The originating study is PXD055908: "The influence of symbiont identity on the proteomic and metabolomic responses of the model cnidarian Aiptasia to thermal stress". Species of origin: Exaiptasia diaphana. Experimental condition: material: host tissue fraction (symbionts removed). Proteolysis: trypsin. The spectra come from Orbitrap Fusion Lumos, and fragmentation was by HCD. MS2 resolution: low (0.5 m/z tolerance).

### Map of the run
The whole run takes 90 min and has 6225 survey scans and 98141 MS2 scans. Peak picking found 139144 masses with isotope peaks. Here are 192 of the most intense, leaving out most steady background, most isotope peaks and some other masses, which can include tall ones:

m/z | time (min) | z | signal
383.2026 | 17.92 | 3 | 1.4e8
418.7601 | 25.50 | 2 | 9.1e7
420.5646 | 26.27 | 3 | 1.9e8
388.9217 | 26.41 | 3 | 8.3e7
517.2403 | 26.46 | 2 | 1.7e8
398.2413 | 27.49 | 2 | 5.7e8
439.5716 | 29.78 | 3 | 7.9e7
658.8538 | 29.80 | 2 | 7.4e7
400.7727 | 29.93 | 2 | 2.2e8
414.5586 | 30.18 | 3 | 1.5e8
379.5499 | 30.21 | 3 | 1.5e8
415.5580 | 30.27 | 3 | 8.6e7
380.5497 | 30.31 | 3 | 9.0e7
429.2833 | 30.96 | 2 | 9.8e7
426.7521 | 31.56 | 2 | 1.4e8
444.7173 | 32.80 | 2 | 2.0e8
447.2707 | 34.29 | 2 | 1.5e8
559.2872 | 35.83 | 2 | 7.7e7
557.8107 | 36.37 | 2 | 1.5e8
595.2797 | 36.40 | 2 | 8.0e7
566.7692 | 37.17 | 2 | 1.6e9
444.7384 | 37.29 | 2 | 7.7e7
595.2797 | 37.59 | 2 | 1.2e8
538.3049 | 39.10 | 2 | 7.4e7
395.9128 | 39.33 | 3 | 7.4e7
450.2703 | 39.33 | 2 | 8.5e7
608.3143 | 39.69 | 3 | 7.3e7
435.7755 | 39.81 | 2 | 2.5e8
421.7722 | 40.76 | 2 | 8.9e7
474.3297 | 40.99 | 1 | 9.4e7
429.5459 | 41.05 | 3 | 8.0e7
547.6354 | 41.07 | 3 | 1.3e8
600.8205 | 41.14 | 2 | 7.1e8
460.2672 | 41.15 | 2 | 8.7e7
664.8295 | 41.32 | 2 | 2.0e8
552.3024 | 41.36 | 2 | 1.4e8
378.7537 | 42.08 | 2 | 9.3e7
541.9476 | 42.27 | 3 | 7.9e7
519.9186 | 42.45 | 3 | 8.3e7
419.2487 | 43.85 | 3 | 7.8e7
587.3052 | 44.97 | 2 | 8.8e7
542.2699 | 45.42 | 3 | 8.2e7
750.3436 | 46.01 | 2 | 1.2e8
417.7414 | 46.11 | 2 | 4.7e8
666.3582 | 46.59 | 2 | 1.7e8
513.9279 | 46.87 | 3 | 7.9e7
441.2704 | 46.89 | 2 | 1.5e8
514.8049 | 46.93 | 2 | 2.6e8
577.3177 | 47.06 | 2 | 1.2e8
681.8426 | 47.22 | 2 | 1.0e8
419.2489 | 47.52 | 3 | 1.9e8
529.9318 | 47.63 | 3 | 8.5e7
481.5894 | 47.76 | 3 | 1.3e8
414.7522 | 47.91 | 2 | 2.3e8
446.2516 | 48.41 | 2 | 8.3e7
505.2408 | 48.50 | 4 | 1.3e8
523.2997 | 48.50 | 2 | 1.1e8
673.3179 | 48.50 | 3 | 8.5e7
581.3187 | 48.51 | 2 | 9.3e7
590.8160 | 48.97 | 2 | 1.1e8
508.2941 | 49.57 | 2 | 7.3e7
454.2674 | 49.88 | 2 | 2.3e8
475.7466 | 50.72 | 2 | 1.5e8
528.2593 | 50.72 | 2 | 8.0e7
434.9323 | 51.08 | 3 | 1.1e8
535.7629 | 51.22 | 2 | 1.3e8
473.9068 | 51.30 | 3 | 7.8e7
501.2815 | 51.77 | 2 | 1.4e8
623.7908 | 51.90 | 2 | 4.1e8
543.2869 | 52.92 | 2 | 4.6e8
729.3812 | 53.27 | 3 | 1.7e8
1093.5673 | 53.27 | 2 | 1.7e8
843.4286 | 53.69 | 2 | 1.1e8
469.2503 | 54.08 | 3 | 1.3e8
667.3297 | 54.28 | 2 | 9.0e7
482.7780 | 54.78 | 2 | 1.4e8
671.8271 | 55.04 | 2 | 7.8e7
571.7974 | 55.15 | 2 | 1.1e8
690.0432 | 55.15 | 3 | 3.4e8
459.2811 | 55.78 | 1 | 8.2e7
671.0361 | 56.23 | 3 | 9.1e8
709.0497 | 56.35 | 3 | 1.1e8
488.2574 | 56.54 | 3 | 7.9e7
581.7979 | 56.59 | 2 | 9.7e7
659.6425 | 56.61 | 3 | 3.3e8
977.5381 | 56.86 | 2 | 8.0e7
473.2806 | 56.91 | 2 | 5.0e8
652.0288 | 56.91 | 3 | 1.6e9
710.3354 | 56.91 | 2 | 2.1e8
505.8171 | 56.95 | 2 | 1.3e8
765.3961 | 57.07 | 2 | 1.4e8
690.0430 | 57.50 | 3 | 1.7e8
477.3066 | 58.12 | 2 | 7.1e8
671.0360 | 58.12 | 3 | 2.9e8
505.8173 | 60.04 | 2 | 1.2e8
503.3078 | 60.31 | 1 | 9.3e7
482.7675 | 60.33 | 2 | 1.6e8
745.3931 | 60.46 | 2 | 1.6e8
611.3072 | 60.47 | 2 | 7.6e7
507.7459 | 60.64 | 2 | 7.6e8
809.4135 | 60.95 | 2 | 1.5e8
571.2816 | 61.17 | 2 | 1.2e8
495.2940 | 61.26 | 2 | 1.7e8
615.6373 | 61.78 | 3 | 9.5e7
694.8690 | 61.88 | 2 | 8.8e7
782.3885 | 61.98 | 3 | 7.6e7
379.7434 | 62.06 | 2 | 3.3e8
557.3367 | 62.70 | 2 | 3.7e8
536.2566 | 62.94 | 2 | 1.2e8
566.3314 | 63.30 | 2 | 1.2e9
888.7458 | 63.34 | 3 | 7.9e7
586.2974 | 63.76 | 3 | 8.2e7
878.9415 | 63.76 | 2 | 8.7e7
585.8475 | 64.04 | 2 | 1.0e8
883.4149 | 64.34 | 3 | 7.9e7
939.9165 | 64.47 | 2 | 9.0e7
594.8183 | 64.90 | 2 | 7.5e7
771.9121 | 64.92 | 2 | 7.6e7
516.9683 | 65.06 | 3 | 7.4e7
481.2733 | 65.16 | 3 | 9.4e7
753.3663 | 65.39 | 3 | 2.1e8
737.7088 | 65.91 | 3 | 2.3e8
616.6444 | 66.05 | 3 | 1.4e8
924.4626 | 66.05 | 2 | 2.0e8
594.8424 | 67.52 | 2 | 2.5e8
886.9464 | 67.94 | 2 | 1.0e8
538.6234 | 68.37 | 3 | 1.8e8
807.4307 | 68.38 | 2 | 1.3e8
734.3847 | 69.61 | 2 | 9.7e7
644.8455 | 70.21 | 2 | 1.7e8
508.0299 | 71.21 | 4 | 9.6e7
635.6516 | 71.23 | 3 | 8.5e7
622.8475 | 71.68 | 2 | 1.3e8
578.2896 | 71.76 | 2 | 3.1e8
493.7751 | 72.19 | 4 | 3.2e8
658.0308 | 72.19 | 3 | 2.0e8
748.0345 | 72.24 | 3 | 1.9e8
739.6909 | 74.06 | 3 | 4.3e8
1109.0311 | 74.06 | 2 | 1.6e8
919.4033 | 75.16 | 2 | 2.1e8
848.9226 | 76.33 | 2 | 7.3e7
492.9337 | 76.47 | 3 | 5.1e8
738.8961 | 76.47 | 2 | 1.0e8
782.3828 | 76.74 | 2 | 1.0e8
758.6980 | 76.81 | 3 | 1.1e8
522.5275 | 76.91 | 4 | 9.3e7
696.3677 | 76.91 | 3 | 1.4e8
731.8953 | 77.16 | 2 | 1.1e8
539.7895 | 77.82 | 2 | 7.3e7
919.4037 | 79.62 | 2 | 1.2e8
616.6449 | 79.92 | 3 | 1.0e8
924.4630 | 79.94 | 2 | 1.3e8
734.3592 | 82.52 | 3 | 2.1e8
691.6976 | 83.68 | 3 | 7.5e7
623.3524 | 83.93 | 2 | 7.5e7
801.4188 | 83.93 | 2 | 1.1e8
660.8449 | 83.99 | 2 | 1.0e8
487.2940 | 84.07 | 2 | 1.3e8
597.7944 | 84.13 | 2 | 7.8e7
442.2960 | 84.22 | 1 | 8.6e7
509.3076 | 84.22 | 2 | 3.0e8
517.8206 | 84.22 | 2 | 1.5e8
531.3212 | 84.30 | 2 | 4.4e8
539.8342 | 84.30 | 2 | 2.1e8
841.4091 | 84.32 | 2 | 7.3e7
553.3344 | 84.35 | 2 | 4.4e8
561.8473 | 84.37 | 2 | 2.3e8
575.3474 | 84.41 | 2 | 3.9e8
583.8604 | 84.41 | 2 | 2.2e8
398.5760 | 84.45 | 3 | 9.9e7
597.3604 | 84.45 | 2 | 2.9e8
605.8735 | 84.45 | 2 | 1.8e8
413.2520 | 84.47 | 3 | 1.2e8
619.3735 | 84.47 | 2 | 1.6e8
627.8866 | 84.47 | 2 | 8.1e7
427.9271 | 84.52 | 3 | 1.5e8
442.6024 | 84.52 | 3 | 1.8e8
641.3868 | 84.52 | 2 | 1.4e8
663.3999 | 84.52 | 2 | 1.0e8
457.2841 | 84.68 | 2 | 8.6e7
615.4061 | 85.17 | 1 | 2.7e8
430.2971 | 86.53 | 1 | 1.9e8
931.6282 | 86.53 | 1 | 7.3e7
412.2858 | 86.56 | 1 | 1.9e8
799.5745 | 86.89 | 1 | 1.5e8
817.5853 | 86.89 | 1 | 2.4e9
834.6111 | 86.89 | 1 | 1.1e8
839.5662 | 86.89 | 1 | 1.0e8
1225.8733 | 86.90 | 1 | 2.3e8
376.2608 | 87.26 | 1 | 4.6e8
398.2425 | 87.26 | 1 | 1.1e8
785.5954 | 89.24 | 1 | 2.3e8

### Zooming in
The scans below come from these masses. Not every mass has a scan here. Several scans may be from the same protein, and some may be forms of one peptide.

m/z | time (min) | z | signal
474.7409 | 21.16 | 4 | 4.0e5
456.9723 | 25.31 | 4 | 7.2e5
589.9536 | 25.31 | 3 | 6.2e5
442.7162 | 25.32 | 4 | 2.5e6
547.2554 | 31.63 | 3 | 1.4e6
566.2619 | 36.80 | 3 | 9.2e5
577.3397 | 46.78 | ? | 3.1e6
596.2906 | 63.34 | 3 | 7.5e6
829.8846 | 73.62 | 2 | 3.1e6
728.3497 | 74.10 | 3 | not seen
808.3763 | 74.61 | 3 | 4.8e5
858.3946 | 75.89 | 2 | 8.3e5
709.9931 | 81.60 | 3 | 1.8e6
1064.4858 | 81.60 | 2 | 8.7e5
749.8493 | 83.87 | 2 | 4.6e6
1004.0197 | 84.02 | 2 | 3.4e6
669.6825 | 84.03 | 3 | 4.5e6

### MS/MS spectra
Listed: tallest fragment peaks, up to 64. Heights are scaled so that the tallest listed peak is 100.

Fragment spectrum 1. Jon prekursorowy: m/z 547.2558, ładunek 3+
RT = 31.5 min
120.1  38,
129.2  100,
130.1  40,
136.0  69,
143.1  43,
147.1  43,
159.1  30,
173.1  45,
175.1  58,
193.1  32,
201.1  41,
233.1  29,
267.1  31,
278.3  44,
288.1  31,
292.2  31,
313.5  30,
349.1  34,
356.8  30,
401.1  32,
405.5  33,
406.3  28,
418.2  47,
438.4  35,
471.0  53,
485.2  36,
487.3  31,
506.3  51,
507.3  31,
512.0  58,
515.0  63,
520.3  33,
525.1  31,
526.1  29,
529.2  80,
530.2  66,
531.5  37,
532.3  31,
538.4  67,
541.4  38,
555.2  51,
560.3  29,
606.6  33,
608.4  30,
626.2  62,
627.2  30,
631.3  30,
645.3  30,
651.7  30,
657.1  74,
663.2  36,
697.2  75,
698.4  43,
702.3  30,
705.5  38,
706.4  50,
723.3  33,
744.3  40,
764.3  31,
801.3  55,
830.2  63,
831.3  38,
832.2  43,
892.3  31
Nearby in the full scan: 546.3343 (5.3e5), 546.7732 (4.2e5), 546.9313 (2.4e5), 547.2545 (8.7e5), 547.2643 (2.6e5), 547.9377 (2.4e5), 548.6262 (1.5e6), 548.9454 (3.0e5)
Ions assigned: 175.1: y1 +R; 418.2: y3 +QD; 555.2: y4 +H; 626.2: y5 +A; 697.2: y6 +A; 651.7: y11++; 267.1: b2 +HE; 485.2: b4 +AF; 830.2: b7 +ETD; 541.4: p-H2O+++; 120.1: immonium F; 627.2: y5 isotope; 698.4: y6 isotope; 831.3: b7 isotope
Candidates:
  HEAFETDLAAHQDR (prob. 99%)

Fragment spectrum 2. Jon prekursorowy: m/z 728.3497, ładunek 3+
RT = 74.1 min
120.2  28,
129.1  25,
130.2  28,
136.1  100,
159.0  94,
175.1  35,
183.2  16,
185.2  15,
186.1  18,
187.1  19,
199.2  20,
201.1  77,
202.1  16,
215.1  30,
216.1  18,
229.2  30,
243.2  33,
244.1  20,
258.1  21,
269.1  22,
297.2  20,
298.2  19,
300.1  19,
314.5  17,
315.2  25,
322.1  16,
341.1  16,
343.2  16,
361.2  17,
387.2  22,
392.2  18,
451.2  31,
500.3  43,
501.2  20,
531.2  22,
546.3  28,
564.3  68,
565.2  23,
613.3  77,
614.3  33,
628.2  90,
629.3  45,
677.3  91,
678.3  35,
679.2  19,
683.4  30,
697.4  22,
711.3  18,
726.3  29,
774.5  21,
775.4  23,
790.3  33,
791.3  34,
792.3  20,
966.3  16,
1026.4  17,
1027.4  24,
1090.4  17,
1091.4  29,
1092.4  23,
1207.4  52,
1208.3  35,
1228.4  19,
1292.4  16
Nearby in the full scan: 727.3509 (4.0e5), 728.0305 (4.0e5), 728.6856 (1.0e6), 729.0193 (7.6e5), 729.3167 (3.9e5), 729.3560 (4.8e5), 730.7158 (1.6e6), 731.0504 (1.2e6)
Ions assigned: 175.1: y1 +R; 322.1: y2 +M(ox); 451.2: y3 +E; 564.3: y4 +I; 677.3: y5 +L; 790.3: y6 +L; 1091.4: y8 +DW; 243.2: b2 +LE; 343.2: b6++; 1207.4: b10; 697.4: b11++ +W; 215.1: a2; 546.3: y8++ or y4-H2O; 136.1: immonium Y; 159.0: immonium W; 565.2: y4 isotope; 678.3: y5 isotope; 1208.3: b10 isotope
Candidates:
  LENAEKDYEDWLLIEM(ox)R (prob. 99%)

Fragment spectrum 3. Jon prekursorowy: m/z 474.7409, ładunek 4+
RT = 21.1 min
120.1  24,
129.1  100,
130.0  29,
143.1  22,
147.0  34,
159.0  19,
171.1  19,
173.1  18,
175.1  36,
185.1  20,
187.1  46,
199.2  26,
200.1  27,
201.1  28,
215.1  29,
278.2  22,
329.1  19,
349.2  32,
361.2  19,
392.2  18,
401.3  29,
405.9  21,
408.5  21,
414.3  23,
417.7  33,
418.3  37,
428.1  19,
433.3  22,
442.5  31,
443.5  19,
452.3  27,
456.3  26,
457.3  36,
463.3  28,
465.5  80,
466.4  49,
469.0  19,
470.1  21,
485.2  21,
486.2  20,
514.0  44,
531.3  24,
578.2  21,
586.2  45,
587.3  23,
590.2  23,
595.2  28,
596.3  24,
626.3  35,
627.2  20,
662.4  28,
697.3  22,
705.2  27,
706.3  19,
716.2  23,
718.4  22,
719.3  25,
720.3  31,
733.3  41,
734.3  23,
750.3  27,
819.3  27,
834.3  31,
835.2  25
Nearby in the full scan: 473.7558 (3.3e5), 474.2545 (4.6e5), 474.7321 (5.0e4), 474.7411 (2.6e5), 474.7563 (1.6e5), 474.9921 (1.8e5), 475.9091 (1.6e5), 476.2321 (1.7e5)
Relative to scan 1, the neutral mass is about 256.19 Da heavier. Shared peaks include scan 1's y1, y3, y5 and y6.
Ions assigned: 175.1: y1 +R; 418.3: y3 +QD; 626.3: y5 +AH; 697.3: y6 +A; 349.2: y6++; 405.9: y7++ +L; 463.3: y8++ +D; 514.0: y9++ +T; 578.2: y10++ +E; 129.1: b2++ +KK; 120.1: immonium F
Candidates:
  KKHEAFETDLAAHQDR (prob. 99%)

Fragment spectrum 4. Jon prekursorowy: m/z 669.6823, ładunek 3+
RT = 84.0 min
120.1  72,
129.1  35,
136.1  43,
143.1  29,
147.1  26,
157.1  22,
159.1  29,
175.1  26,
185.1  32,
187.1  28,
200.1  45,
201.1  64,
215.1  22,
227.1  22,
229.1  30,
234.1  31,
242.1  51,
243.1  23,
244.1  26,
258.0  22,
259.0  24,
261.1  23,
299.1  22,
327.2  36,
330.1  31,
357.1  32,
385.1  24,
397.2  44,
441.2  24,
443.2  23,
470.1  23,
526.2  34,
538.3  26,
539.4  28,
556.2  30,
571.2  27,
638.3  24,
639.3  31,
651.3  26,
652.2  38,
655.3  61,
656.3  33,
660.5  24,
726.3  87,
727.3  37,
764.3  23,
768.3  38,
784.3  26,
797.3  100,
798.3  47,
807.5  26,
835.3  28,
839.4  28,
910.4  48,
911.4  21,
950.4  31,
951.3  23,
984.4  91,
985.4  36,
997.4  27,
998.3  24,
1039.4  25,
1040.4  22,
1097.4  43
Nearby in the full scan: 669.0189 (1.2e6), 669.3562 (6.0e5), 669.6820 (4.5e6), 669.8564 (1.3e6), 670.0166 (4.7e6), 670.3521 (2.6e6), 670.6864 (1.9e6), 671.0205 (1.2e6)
Ions assigned: 147.1: y1 +K; 234.1: y2 +S; 397.2: y3 +Y; 526.2: y4 +E; 639.3: y5 +L; 726.3: y6 +S; 797.3: y7 +A; 910.4: y8 +L; 1039.4: y9 +E; 229.1: b2 +VE; 357.1: b3 +Q; 470.1: b4 +I; 655.3: b6 +NA; 768.3: b7 +I; 839.4: b8 +A; 1097.4: b10 +EE; 129.1: y1-H2O; 638.3: b6-NH3; 201.1: a2; 556.2: a5; 136.1: immonium Y; 656.3: b6 isotope; 727.3: y6 isotope; 798.3: y7 isotope; 911.4: y8 isotope
Candidates:
  VEQINAIAEELASLEYSK (prob. 99%)

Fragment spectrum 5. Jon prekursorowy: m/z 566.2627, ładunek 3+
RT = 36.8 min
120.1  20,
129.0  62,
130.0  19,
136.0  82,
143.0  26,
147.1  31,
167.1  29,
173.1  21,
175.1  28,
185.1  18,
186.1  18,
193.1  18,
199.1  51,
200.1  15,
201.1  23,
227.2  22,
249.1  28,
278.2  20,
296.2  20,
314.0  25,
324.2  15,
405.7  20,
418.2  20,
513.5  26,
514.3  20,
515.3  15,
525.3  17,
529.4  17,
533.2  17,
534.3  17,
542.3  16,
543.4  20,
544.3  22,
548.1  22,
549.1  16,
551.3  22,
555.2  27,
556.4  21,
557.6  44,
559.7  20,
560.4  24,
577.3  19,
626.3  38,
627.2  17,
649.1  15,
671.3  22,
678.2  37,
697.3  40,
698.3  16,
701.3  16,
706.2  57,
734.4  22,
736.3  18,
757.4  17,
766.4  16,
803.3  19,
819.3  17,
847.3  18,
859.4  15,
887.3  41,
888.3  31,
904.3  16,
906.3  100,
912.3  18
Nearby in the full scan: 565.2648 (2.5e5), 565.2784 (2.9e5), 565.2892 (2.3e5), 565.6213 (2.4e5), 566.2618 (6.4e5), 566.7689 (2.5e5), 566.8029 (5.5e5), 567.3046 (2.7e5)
Ions assigned: 175.1: y1 +R; 418.2: y3 +QD; 555.2: y4 +H; 278.2: y4++; 626.3: y5 +A; 697.3: y6 +A; 405.7: y7++ +L; 542.3: b4; 671.3: b5 +E; 887.3: b7 +TD; 167.1: a1; 296.2: a2; 560.4: p-H2O+++; 120.1: immonium F; 627.2: y5 isotope; 698.3: y6 isotope
Candidates:
  H(cam)EAFETDLAAHQDR (prob. 35%)
  HE(cam)AFETDLAAHQDR (prob. 30%)
  (cam)-HEAFETDLAAHQDR (prob. 10%)
  anything else (prob. 25%)
Too few site-determining ions to place the modification firmly.

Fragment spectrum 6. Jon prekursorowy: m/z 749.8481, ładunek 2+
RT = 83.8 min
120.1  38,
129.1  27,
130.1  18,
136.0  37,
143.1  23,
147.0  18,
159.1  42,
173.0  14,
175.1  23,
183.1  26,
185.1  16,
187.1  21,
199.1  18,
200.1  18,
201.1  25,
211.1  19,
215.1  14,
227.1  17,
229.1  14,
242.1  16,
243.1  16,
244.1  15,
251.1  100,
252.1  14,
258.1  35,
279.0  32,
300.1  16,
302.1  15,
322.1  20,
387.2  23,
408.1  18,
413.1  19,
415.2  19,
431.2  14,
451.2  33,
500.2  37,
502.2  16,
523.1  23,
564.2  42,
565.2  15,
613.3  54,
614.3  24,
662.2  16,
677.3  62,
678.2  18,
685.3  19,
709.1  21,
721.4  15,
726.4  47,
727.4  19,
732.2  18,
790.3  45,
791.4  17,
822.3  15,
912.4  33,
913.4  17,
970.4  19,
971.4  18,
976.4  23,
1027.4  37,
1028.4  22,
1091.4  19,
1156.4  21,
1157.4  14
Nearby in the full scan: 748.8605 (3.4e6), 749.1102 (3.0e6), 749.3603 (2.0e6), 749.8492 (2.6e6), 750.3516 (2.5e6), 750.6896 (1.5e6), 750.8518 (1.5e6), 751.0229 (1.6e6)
Against scan 2, this peptide measures about 684.35 Da lighter. The peaks in common include scan 2's y1, y2, y3, y4, y5, y6 and y8. Moved by the same mass: that scan's b10 to 523.1 (b4 here).
Ions assigned: 175.1: y1 +R; 322.1: y2 +M(ox); 451.2: y3 +E; 564.2: y4 +I; 677.3: y5 +L; 790.3: y6 +L; 976.4: y7 +W; 1091.4: y8 +D; 279.0: b2 +DY; 408.1: b3 +E; 523.1: b4 +D; 709.1: b5 +W; 822.3: b6 +L; 251.1: a2; 136.0: immonium Y; 159.1: immonium W; 565.2: y4 isotope; 678.2: y5 isotope; 791.4: y6 isotope
Candidates:
  DYEDWLLIEM(ox)R (prob. 99%)

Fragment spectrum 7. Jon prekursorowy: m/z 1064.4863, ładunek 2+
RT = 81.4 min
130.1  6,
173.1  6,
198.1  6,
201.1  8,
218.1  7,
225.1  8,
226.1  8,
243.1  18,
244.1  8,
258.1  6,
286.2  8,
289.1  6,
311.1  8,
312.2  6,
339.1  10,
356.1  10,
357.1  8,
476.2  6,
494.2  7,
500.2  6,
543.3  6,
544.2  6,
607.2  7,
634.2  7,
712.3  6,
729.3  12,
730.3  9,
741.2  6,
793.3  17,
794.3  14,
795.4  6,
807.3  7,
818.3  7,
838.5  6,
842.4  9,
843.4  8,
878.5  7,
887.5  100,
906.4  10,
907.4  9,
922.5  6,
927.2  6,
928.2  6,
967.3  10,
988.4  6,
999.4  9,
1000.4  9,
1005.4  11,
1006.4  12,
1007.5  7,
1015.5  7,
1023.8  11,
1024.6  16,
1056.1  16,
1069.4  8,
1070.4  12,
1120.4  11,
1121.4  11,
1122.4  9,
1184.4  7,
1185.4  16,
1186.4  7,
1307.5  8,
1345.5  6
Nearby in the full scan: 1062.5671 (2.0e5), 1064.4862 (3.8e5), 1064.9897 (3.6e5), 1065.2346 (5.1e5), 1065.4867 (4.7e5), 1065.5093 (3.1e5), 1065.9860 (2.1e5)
Ions assigned: 494.2: y4; 607.2: y5 +L; 793.3: y7 +GE; 906.4: y8 +L; 1069.4: y9 +Y; 1184.4: y10 +D; 1000.4: y16++; 243.1: b2 +QN; 356.1: b3 +I; 476.2: y4-H2O; 225.1: b2-H2O; 226.1: b2-NH3; 339.1: b3-NH3; 741.2: b6-NH3; 927.2: b7-NH3; 1307.5: a10
Candidates:
  QNIC(cam)QNWDYLGELTM(ox)AR (prob. 99%)

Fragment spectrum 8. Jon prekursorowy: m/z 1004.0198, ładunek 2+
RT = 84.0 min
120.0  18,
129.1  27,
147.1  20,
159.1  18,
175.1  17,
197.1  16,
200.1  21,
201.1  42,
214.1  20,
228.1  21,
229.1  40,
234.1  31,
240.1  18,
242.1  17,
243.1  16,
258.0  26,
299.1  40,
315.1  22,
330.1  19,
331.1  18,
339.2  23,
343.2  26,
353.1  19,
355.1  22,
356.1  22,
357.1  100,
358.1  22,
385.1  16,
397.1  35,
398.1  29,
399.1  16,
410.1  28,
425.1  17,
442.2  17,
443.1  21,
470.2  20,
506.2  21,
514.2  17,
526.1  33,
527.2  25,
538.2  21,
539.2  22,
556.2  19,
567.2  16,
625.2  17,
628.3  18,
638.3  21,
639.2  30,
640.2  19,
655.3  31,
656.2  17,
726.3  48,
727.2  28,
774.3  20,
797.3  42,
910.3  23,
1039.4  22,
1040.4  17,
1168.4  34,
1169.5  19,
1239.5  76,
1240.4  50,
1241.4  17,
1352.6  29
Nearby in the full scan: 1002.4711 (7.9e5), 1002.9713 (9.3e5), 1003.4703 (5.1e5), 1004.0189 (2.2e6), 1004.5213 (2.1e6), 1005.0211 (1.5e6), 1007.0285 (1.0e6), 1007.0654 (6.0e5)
The same neutral mass as scan 4, in a different charge state and at about the same time. Recurring here: scan 4's y2, y3, y4, y5, y6, y7, y8 and y9.
Ions assigned: 147.1: y1 +K; 234.1: y2 +S; 397.1: y3 +Y; 526.1: y4 +E; 639.2: y5 +L; 726.3: y6 +S; 797.3: y7 +A; 910.3: y8 +L; 1039.4: y9 +E; 1168.4: y10 +E; 1239.5: y11 +A; 1352.6: y12 +I; 229.1: b2 +VE; 357.1: b3 +Q; 470.2: b4 +I; 655.3: b6 +NA; 129.1: y1-H2O; 339.2: b3-H2O; 567.2: b5-NH3; 638.3: b6-NH3; 201.1: a2; 442.2: a4; 556.2: a5; 358.1: b3 isotope; 656.2: b6 isotope; 727.2: y6 isotope; 1040.4: y9 isotope; 1169.5: y10 isotope; 1240.4: y11 isotope
Candidates:
  VEQINAIAEELASLEYSK (prob. 99%)

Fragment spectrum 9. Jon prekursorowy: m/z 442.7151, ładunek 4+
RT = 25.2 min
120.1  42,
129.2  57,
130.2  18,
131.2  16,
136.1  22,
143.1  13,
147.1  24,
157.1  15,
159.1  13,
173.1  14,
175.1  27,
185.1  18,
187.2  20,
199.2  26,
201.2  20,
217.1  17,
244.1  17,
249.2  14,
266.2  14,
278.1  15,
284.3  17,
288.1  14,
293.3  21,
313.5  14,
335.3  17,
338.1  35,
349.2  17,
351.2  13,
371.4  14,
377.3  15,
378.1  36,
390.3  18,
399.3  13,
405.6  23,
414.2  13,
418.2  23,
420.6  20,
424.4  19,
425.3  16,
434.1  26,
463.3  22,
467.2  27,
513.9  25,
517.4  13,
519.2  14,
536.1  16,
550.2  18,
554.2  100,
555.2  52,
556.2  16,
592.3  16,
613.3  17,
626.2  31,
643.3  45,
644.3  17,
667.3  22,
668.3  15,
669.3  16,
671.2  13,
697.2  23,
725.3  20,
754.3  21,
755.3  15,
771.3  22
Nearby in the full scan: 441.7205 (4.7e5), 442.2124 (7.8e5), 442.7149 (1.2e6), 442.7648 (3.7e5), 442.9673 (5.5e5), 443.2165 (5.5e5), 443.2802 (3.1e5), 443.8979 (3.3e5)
Compared with scan 1, the neutral mass is about 128.09 Da heavier. Shared peaks include that scan's y1, y3, y4, y5 and y6. Moved by the same mass: scan 1's b4 to 613.3 (b5 here).
Ions assigned: 175.1: y1 +R; 418.2: y3 +QD; 555.2: y4 +H; 626.2: y5 +A; 697.2: y6 +A; 463.3: y8++ +DL; 513.9: y9++ +T; 266.2: b2 +KH; 613.3: b5 +EAF; 157.1: y1-H2O; 725.3: b6-NH3; 120.1: immonium F; 556.2: y4 isotope
Candidates:
  KHEAFETDLAAHQDR (prob. 99%)

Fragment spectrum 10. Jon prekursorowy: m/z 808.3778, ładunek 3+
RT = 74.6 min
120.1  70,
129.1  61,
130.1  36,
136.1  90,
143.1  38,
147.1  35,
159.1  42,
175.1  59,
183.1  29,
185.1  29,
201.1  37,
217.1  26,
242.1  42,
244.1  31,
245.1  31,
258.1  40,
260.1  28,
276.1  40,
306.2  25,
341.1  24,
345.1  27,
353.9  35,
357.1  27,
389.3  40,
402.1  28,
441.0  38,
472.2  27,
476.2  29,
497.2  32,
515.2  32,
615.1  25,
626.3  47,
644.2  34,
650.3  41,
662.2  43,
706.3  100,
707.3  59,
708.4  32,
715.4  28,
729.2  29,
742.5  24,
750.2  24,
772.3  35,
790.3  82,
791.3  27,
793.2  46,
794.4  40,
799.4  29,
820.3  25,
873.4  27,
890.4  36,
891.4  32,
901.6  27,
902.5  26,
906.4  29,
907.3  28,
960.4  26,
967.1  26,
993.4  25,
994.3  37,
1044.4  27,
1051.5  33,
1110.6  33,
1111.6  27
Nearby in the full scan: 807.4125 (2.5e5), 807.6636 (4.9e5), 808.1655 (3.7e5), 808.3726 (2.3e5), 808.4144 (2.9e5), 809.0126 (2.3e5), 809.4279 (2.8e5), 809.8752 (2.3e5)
Ions assigned: 147.1: y1 +K; 183.1: y3++ +AM(ox); 706.3: y6 +DIL; 793.2: y7 +S; 906.4: y8 +L; 993.4: y9 +S; 772.3: y14++; 994.3: b8; 129.1: y1-H2O; 276.1: y2-H2O; 217.1: a2; 715.4: b12++ or y13++; 136.1: immonium Y; 707.3: y6 isotope
Candidates:
  DEYLSRDDYSNASLSDILAM(ox)K picked at isotope +1 (prob. 90%)

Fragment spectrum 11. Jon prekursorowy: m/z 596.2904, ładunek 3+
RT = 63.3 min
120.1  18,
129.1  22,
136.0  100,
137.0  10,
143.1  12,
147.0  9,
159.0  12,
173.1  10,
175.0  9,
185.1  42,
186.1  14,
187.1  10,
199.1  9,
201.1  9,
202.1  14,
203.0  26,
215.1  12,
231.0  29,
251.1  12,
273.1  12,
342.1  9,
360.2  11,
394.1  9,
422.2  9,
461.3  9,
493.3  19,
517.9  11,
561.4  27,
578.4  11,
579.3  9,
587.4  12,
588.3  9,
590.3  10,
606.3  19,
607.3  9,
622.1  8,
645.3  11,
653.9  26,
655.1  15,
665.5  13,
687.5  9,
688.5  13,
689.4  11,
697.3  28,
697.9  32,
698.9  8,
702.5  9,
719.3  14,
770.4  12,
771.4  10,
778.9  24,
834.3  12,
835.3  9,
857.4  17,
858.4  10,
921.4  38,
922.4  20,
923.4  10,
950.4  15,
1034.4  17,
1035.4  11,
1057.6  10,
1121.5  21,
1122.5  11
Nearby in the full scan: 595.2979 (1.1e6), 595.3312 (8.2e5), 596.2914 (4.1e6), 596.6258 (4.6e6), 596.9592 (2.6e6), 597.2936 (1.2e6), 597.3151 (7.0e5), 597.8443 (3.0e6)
Ions assigned: 147.0: y1 +K; 422.2: y3 +M(ox)K; 493.3: y4 +A; 606.3: y5 +L; 719.3: y6 +I; 360.2: y6++; 834.3: y7 +D; 921.4: y8 +S; 461.3: y8++; 1034.4: y9 +L; 517.9: y9++; 1121.5: y10 +S; 561.4: y10++; 653.9: y12++ +NA; 697.3: y13++ +S; 778.9: y14++ +Y; 231.0: b2 +DD; 394.1: b3 +Y; 129.1: y1-H2O; 590.3: p-H2O+++; 136.0: immonium Y; 607.3: y5 isotope; 922.4: y8 isotope; 1035.4: y9 isotope; 1122.5: y10 isotope
Candidates:
  DDYSNASLSDILAM(ox)KK (prob. 99%)

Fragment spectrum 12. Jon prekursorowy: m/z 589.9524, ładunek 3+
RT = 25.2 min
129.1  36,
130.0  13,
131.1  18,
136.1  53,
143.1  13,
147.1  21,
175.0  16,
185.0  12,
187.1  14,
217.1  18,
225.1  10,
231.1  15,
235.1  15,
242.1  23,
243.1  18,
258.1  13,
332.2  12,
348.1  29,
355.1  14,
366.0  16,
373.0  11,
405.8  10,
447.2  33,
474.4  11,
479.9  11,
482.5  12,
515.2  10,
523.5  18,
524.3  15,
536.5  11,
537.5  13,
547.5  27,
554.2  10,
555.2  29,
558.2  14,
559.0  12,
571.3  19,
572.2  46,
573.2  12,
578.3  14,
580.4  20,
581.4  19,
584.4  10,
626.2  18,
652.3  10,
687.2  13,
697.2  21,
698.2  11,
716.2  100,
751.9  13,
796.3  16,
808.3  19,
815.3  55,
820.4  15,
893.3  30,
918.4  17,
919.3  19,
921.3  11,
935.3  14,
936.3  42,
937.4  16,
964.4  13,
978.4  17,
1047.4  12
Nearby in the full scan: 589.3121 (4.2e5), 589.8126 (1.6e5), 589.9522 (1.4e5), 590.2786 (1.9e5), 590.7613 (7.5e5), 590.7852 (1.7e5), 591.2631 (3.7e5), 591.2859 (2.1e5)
The same neutral mass as scan 9, at another charge and at about the same time. Recurring here: that scan's y1, y4, y5 and y6.
Ions assigned: 175.0: y1 +R; 555.2: y4 +HQD; 626.2: y5 +A; 697.2: y6 +A; 405.8: y7++ +L; 578.3: y10++ +ETD; 687.2: y12++ +AF; 751.9: y13++ +E; 820.4: y14++ +H; 547.5: y14+++; 479.9: b8++; 536.5: b9++ +L; 572.2: b10++ +A; 698.2: y6 isotope
Candidates:
  KHEAFETDLAAHQDR (prob. 99%)

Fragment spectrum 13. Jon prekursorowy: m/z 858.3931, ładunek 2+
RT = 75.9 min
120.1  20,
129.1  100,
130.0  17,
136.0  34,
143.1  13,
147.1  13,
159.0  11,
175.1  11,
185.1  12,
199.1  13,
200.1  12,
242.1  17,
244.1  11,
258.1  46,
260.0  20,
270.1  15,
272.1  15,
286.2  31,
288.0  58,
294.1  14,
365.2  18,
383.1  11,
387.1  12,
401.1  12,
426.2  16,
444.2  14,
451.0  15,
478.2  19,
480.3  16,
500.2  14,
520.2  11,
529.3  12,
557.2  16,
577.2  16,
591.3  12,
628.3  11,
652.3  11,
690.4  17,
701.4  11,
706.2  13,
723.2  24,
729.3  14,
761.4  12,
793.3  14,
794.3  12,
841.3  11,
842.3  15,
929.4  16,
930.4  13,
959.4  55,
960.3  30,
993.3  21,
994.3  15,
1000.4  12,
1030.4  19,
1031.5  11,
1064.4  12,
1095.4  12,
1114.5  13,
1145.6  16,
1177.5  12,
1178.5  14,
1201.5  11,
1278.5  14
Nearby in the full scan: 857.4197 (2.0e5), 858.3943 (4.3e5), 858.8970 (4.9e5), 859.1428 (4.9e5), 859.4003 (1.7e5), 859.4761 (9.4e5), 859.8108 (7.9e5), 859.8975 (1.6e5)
Ions assigned: 147.1: y1 +K; 294.1: y2 +M(ox); 365.2: y3 +A; 478.2: y4 +L; 591.3: y5 +I; 793.3: y7 +SD; 1064.4: y10 +ASL; 1178.5: y11 +N; 288.0: b2 +(cam)-DD; 451.0: b3 +Y; 652.3: b5 +SN; 723.2: b6 +A; 129.1: y1-H2O; 270.1: b2-H2O; 520.2: b4-H2O; 706.2: b6-NH3; 993.3: b9-NH3; 260.0: a2; 136.0: immonium Y; 994.3: b9-NH3 isotope
Candidates:
  (cam)-DDYSNASLSDILAM(ox)K (prob. 50%)
  DD(cam)YSNASLSDILAM(ox)K (prob. 15%)
  D(cam)DYSNASLSDILAM(ox)K (prob. 10%)
  anything else (prob. 25%)
Too few site-determining ions to place the modification firmly.

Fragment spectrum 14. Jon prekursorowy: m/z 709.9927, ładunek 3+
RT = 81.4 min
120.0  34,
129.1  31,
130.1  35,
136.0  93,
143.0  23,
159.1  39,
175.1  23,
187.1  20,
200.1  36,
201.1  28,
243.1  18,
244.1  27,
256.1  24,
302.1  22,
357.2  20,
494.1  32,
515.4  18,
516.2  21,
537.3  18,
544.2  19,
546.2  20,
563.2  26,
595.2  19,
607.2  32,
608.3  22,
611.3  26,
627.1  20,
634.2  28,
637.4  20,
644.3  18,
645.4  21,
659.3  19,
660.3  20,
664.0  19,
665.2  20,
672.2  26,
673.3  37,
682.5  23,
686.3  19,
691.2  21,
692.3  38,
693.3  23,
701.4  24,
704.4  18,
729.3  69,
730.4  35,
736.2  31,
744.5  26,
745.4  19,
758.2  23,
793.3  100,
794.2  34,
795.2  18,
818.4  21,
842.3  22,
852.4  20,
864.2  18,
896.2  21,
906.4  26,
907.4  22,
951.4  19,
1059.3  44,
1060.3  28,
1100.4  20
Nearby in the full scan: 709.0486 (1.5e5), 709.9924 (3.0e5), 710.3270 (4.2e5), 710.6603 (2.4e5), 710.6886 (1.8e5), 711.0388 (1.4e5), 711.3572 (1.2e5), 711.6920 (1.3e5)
Same neutral mass as scan 7, in a different charge state and at about the same time. Shared peaks include that scan's b2, y4, y5, y7 and y8.
Ions assigned: 175.1: y1 +R; 494.1: y4 +TM(ox)A; 607.2: y5 +L; 736.2: y6 +E; 793.3: y7 +G; 906.4: y8 +L; 686.3: y11++ +WDY; 243.1: b2 +QN; 516.2: b4 +IC(cam); 644.3: b5 +Q; 758.2: b6 +N; 1059.3: b8 +WD; 627.1: b5-NH3; 659.3: b10-H2O++; 136.0: immonium Y; 159.1: immonium W; 794.2: y7 isotope; 1060.3: b8 isotope
Candidates:
  QNIC(cam)QNWDYLGELTM(ox)AR (prob. 99%)

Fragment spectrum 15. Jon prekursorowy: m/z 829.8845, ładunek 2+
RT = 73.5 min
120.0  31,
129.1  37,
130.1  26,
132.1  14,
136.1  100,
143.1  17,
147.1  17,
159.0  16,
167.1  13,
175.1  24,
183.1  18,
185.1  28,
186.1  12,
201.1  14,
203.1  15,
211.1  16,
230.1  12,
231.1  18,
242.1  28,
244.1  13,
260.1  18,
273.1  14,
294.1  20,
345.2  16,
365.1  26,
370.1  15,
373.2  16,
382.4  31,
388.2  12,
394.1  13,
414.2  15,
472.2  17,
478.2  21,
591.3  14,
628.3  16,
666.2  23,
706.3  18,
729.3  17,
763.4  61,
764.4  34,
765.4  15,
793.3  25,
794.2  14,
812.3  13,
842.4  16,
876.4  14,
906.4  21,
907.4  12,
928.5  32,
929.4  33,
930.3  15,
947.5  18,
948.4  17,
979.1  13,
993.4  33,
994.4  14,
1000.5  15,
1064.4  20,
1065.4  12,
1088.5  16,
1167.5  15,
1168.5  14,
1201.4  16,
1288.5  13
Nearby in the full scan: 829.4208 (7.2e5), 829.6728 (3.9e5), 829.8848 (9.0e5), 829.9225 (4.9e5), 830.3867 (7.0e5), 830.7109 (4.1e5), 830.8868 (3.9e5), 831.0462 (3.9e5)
Against scan 11, this peptide measures about 128.09 Da lighter. Recurring here: that scan's b2, b3 and y1. Moved by the same mass: scan 11's y3 to 294.1 (y2 here), y4 to 365.1 (y3 here), y5 to 478.2 (y4 here), y6 to 591.3 (y5 here), y7 to 706.3 (y6 here).
Ions assigned: 147.1: y1 +K; 294.1: y2 +M(ox); 365.1: y3 +A; 478.2: y4 +L; 591.3: y5 +I; 706.3: y6 +D; 793.3: y7 +S; 906.4: y8 +L; 993.4: y9 +S; 1064.4: y10 +A; 231.1: b2 +DD; 394.1: b3 +Y; 666.2: b6 +SNA; 129.1: y1-H2O; 763.4: y14-H2O++; 203.1: a2; 136.1: immonium Y; 794.2: y7 isotope; 907.4: y8 isotope; 994.4: y9 isotope; 1065.4: y10 isotope
Candidates:
  DDYSNASLSDILAM(ox)K (prob. 99%)

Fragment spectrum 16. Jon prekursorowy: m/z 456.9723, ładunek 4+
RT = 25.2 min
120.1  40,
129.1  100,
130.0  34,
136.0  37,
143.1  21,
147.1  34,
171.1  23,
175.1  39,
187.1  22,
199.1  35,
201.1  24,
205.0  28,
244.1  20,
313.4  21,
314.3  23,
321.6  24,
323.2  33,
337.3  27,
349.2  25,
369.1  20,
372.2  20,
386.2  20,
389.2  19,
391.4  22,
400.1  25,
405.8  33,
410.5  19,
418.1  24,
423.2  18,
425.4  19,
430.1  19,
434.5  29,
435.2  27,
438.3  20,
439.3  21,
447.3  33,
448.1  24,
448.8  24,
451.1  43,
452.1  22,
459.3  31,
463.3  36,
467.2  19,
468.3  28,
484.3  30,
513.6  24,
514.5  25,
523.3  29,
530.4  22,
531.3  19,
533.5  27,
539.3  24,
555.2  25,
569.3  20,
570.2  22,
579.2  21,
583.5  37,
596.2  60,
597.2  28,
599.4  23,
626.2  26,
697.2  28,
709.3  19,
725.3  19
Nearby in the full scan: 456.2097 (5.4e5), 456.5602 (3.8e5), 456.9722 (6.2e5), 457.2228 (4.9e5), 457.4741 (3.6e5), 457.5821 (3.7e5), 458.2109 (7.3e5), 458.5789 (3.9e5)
Compared with scan 12, the neutral mass is about 57.02 Da heavier. Recurring here: that scan's y1, y4, y5, y6 and y7++.
Ions assigned: 175.1: y1 +R; 418.1: y3 +QD; 555.2: y4 +H; 626.2: y5 +A; 697.2: y6 +A; 405.8: y7++ +L; 463.3: y8++ +D; 323.2: b2 +KH(cam); 523.3: b4 +EA; 451.1: b7++ +FET; 435.2: b3-NH3 or y11+++; 120.1: immonium F
Candidates:
  KH(cam)EAFETDLAAHQDR (prob. 65%)
  anything else (prob. 35%)

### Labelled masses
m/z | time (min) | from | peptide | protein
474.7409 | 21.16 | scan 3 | KKHEAFETDLAAHQDR | Uncharacterized protein (A0A913WUE9)
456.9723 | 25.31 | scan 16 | KH(cam)EAFETDLAAHQDR (uncertain) | Uncharacterized protein (A0A913WUE9), if the peptide is right
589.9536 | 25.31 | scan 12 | KHEAFETDLAAHQDR | Uncharacterized protein (A0A913WUE9)
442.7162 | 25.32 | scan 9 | KHEAFETDLAAHQDR | Uncharacterized protein (A0A913WUE9)
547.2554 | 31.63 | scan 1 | HEAFETDLAAHQDR | Uncharacterized protein (A0A913WUE9)
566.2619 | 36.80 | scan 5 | H(cam)EAFETDLAAHQDR (only a guess) | Uncharacterized protein (A0A913WUE9), if the peptide is right
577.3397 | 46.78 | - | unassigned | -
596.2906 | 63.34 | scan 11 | DDYSNASLSDILAM(ox)KK | Uncharacterized protein (A0A913WUE9)
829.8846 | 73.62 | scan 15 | DDYSNASLSDILAM(ox)K | Uncharacterized protein (A0A913WUE9)
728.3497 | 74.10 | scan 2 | LENAEKDYEDWLLIEM(ox)R | Uncharacterized protein (A0A913WUE9)
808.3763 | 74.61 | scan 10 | DEYLSRDDYSNASLSDILAM(ox)K picked at isotope +1 | Uncharacterized protein (A0A913WUE9)
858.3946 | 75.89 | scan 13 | (cam)-DDYSNASLSDILAM(ox)K (only a guess) | Uncharacterized protein (A0A913WUE9), if the peptide is right
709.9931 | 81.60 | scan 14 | QNIC(cam)QNWDYLGELTM(ox)AR | Uncharacterized protein (A0A913WUE9)
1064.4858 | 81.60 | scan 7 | QNIC(cam)QNWDYLGELTM(ox)AR | Uncharacterized protein (A0A913WUE9)
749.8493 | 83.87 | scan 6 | DYEDWLLIEM(ox)R | Uncharacterized protein (A0A913WUE9)
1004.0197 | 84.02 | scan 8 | VEQINAIAEELASLEYSK | Uncharacterized protein (A0A913WUE9)
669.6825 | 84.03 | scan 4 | VEQINAIAEELASLEYSK | Uncharacterized protein (A0A913WUE9)

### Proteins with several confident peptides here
- Scans 1, 2, 3, 4, 6, 7, 8, 9, 10, 11, 12, 14 and 15: 10 peptides of Uncharacterized protein (A0A913WUE9). These scans cover residues 367-383, 410-464 and 473-489 of its 881 residues. Scans 5, 13 and 16 may belong here too.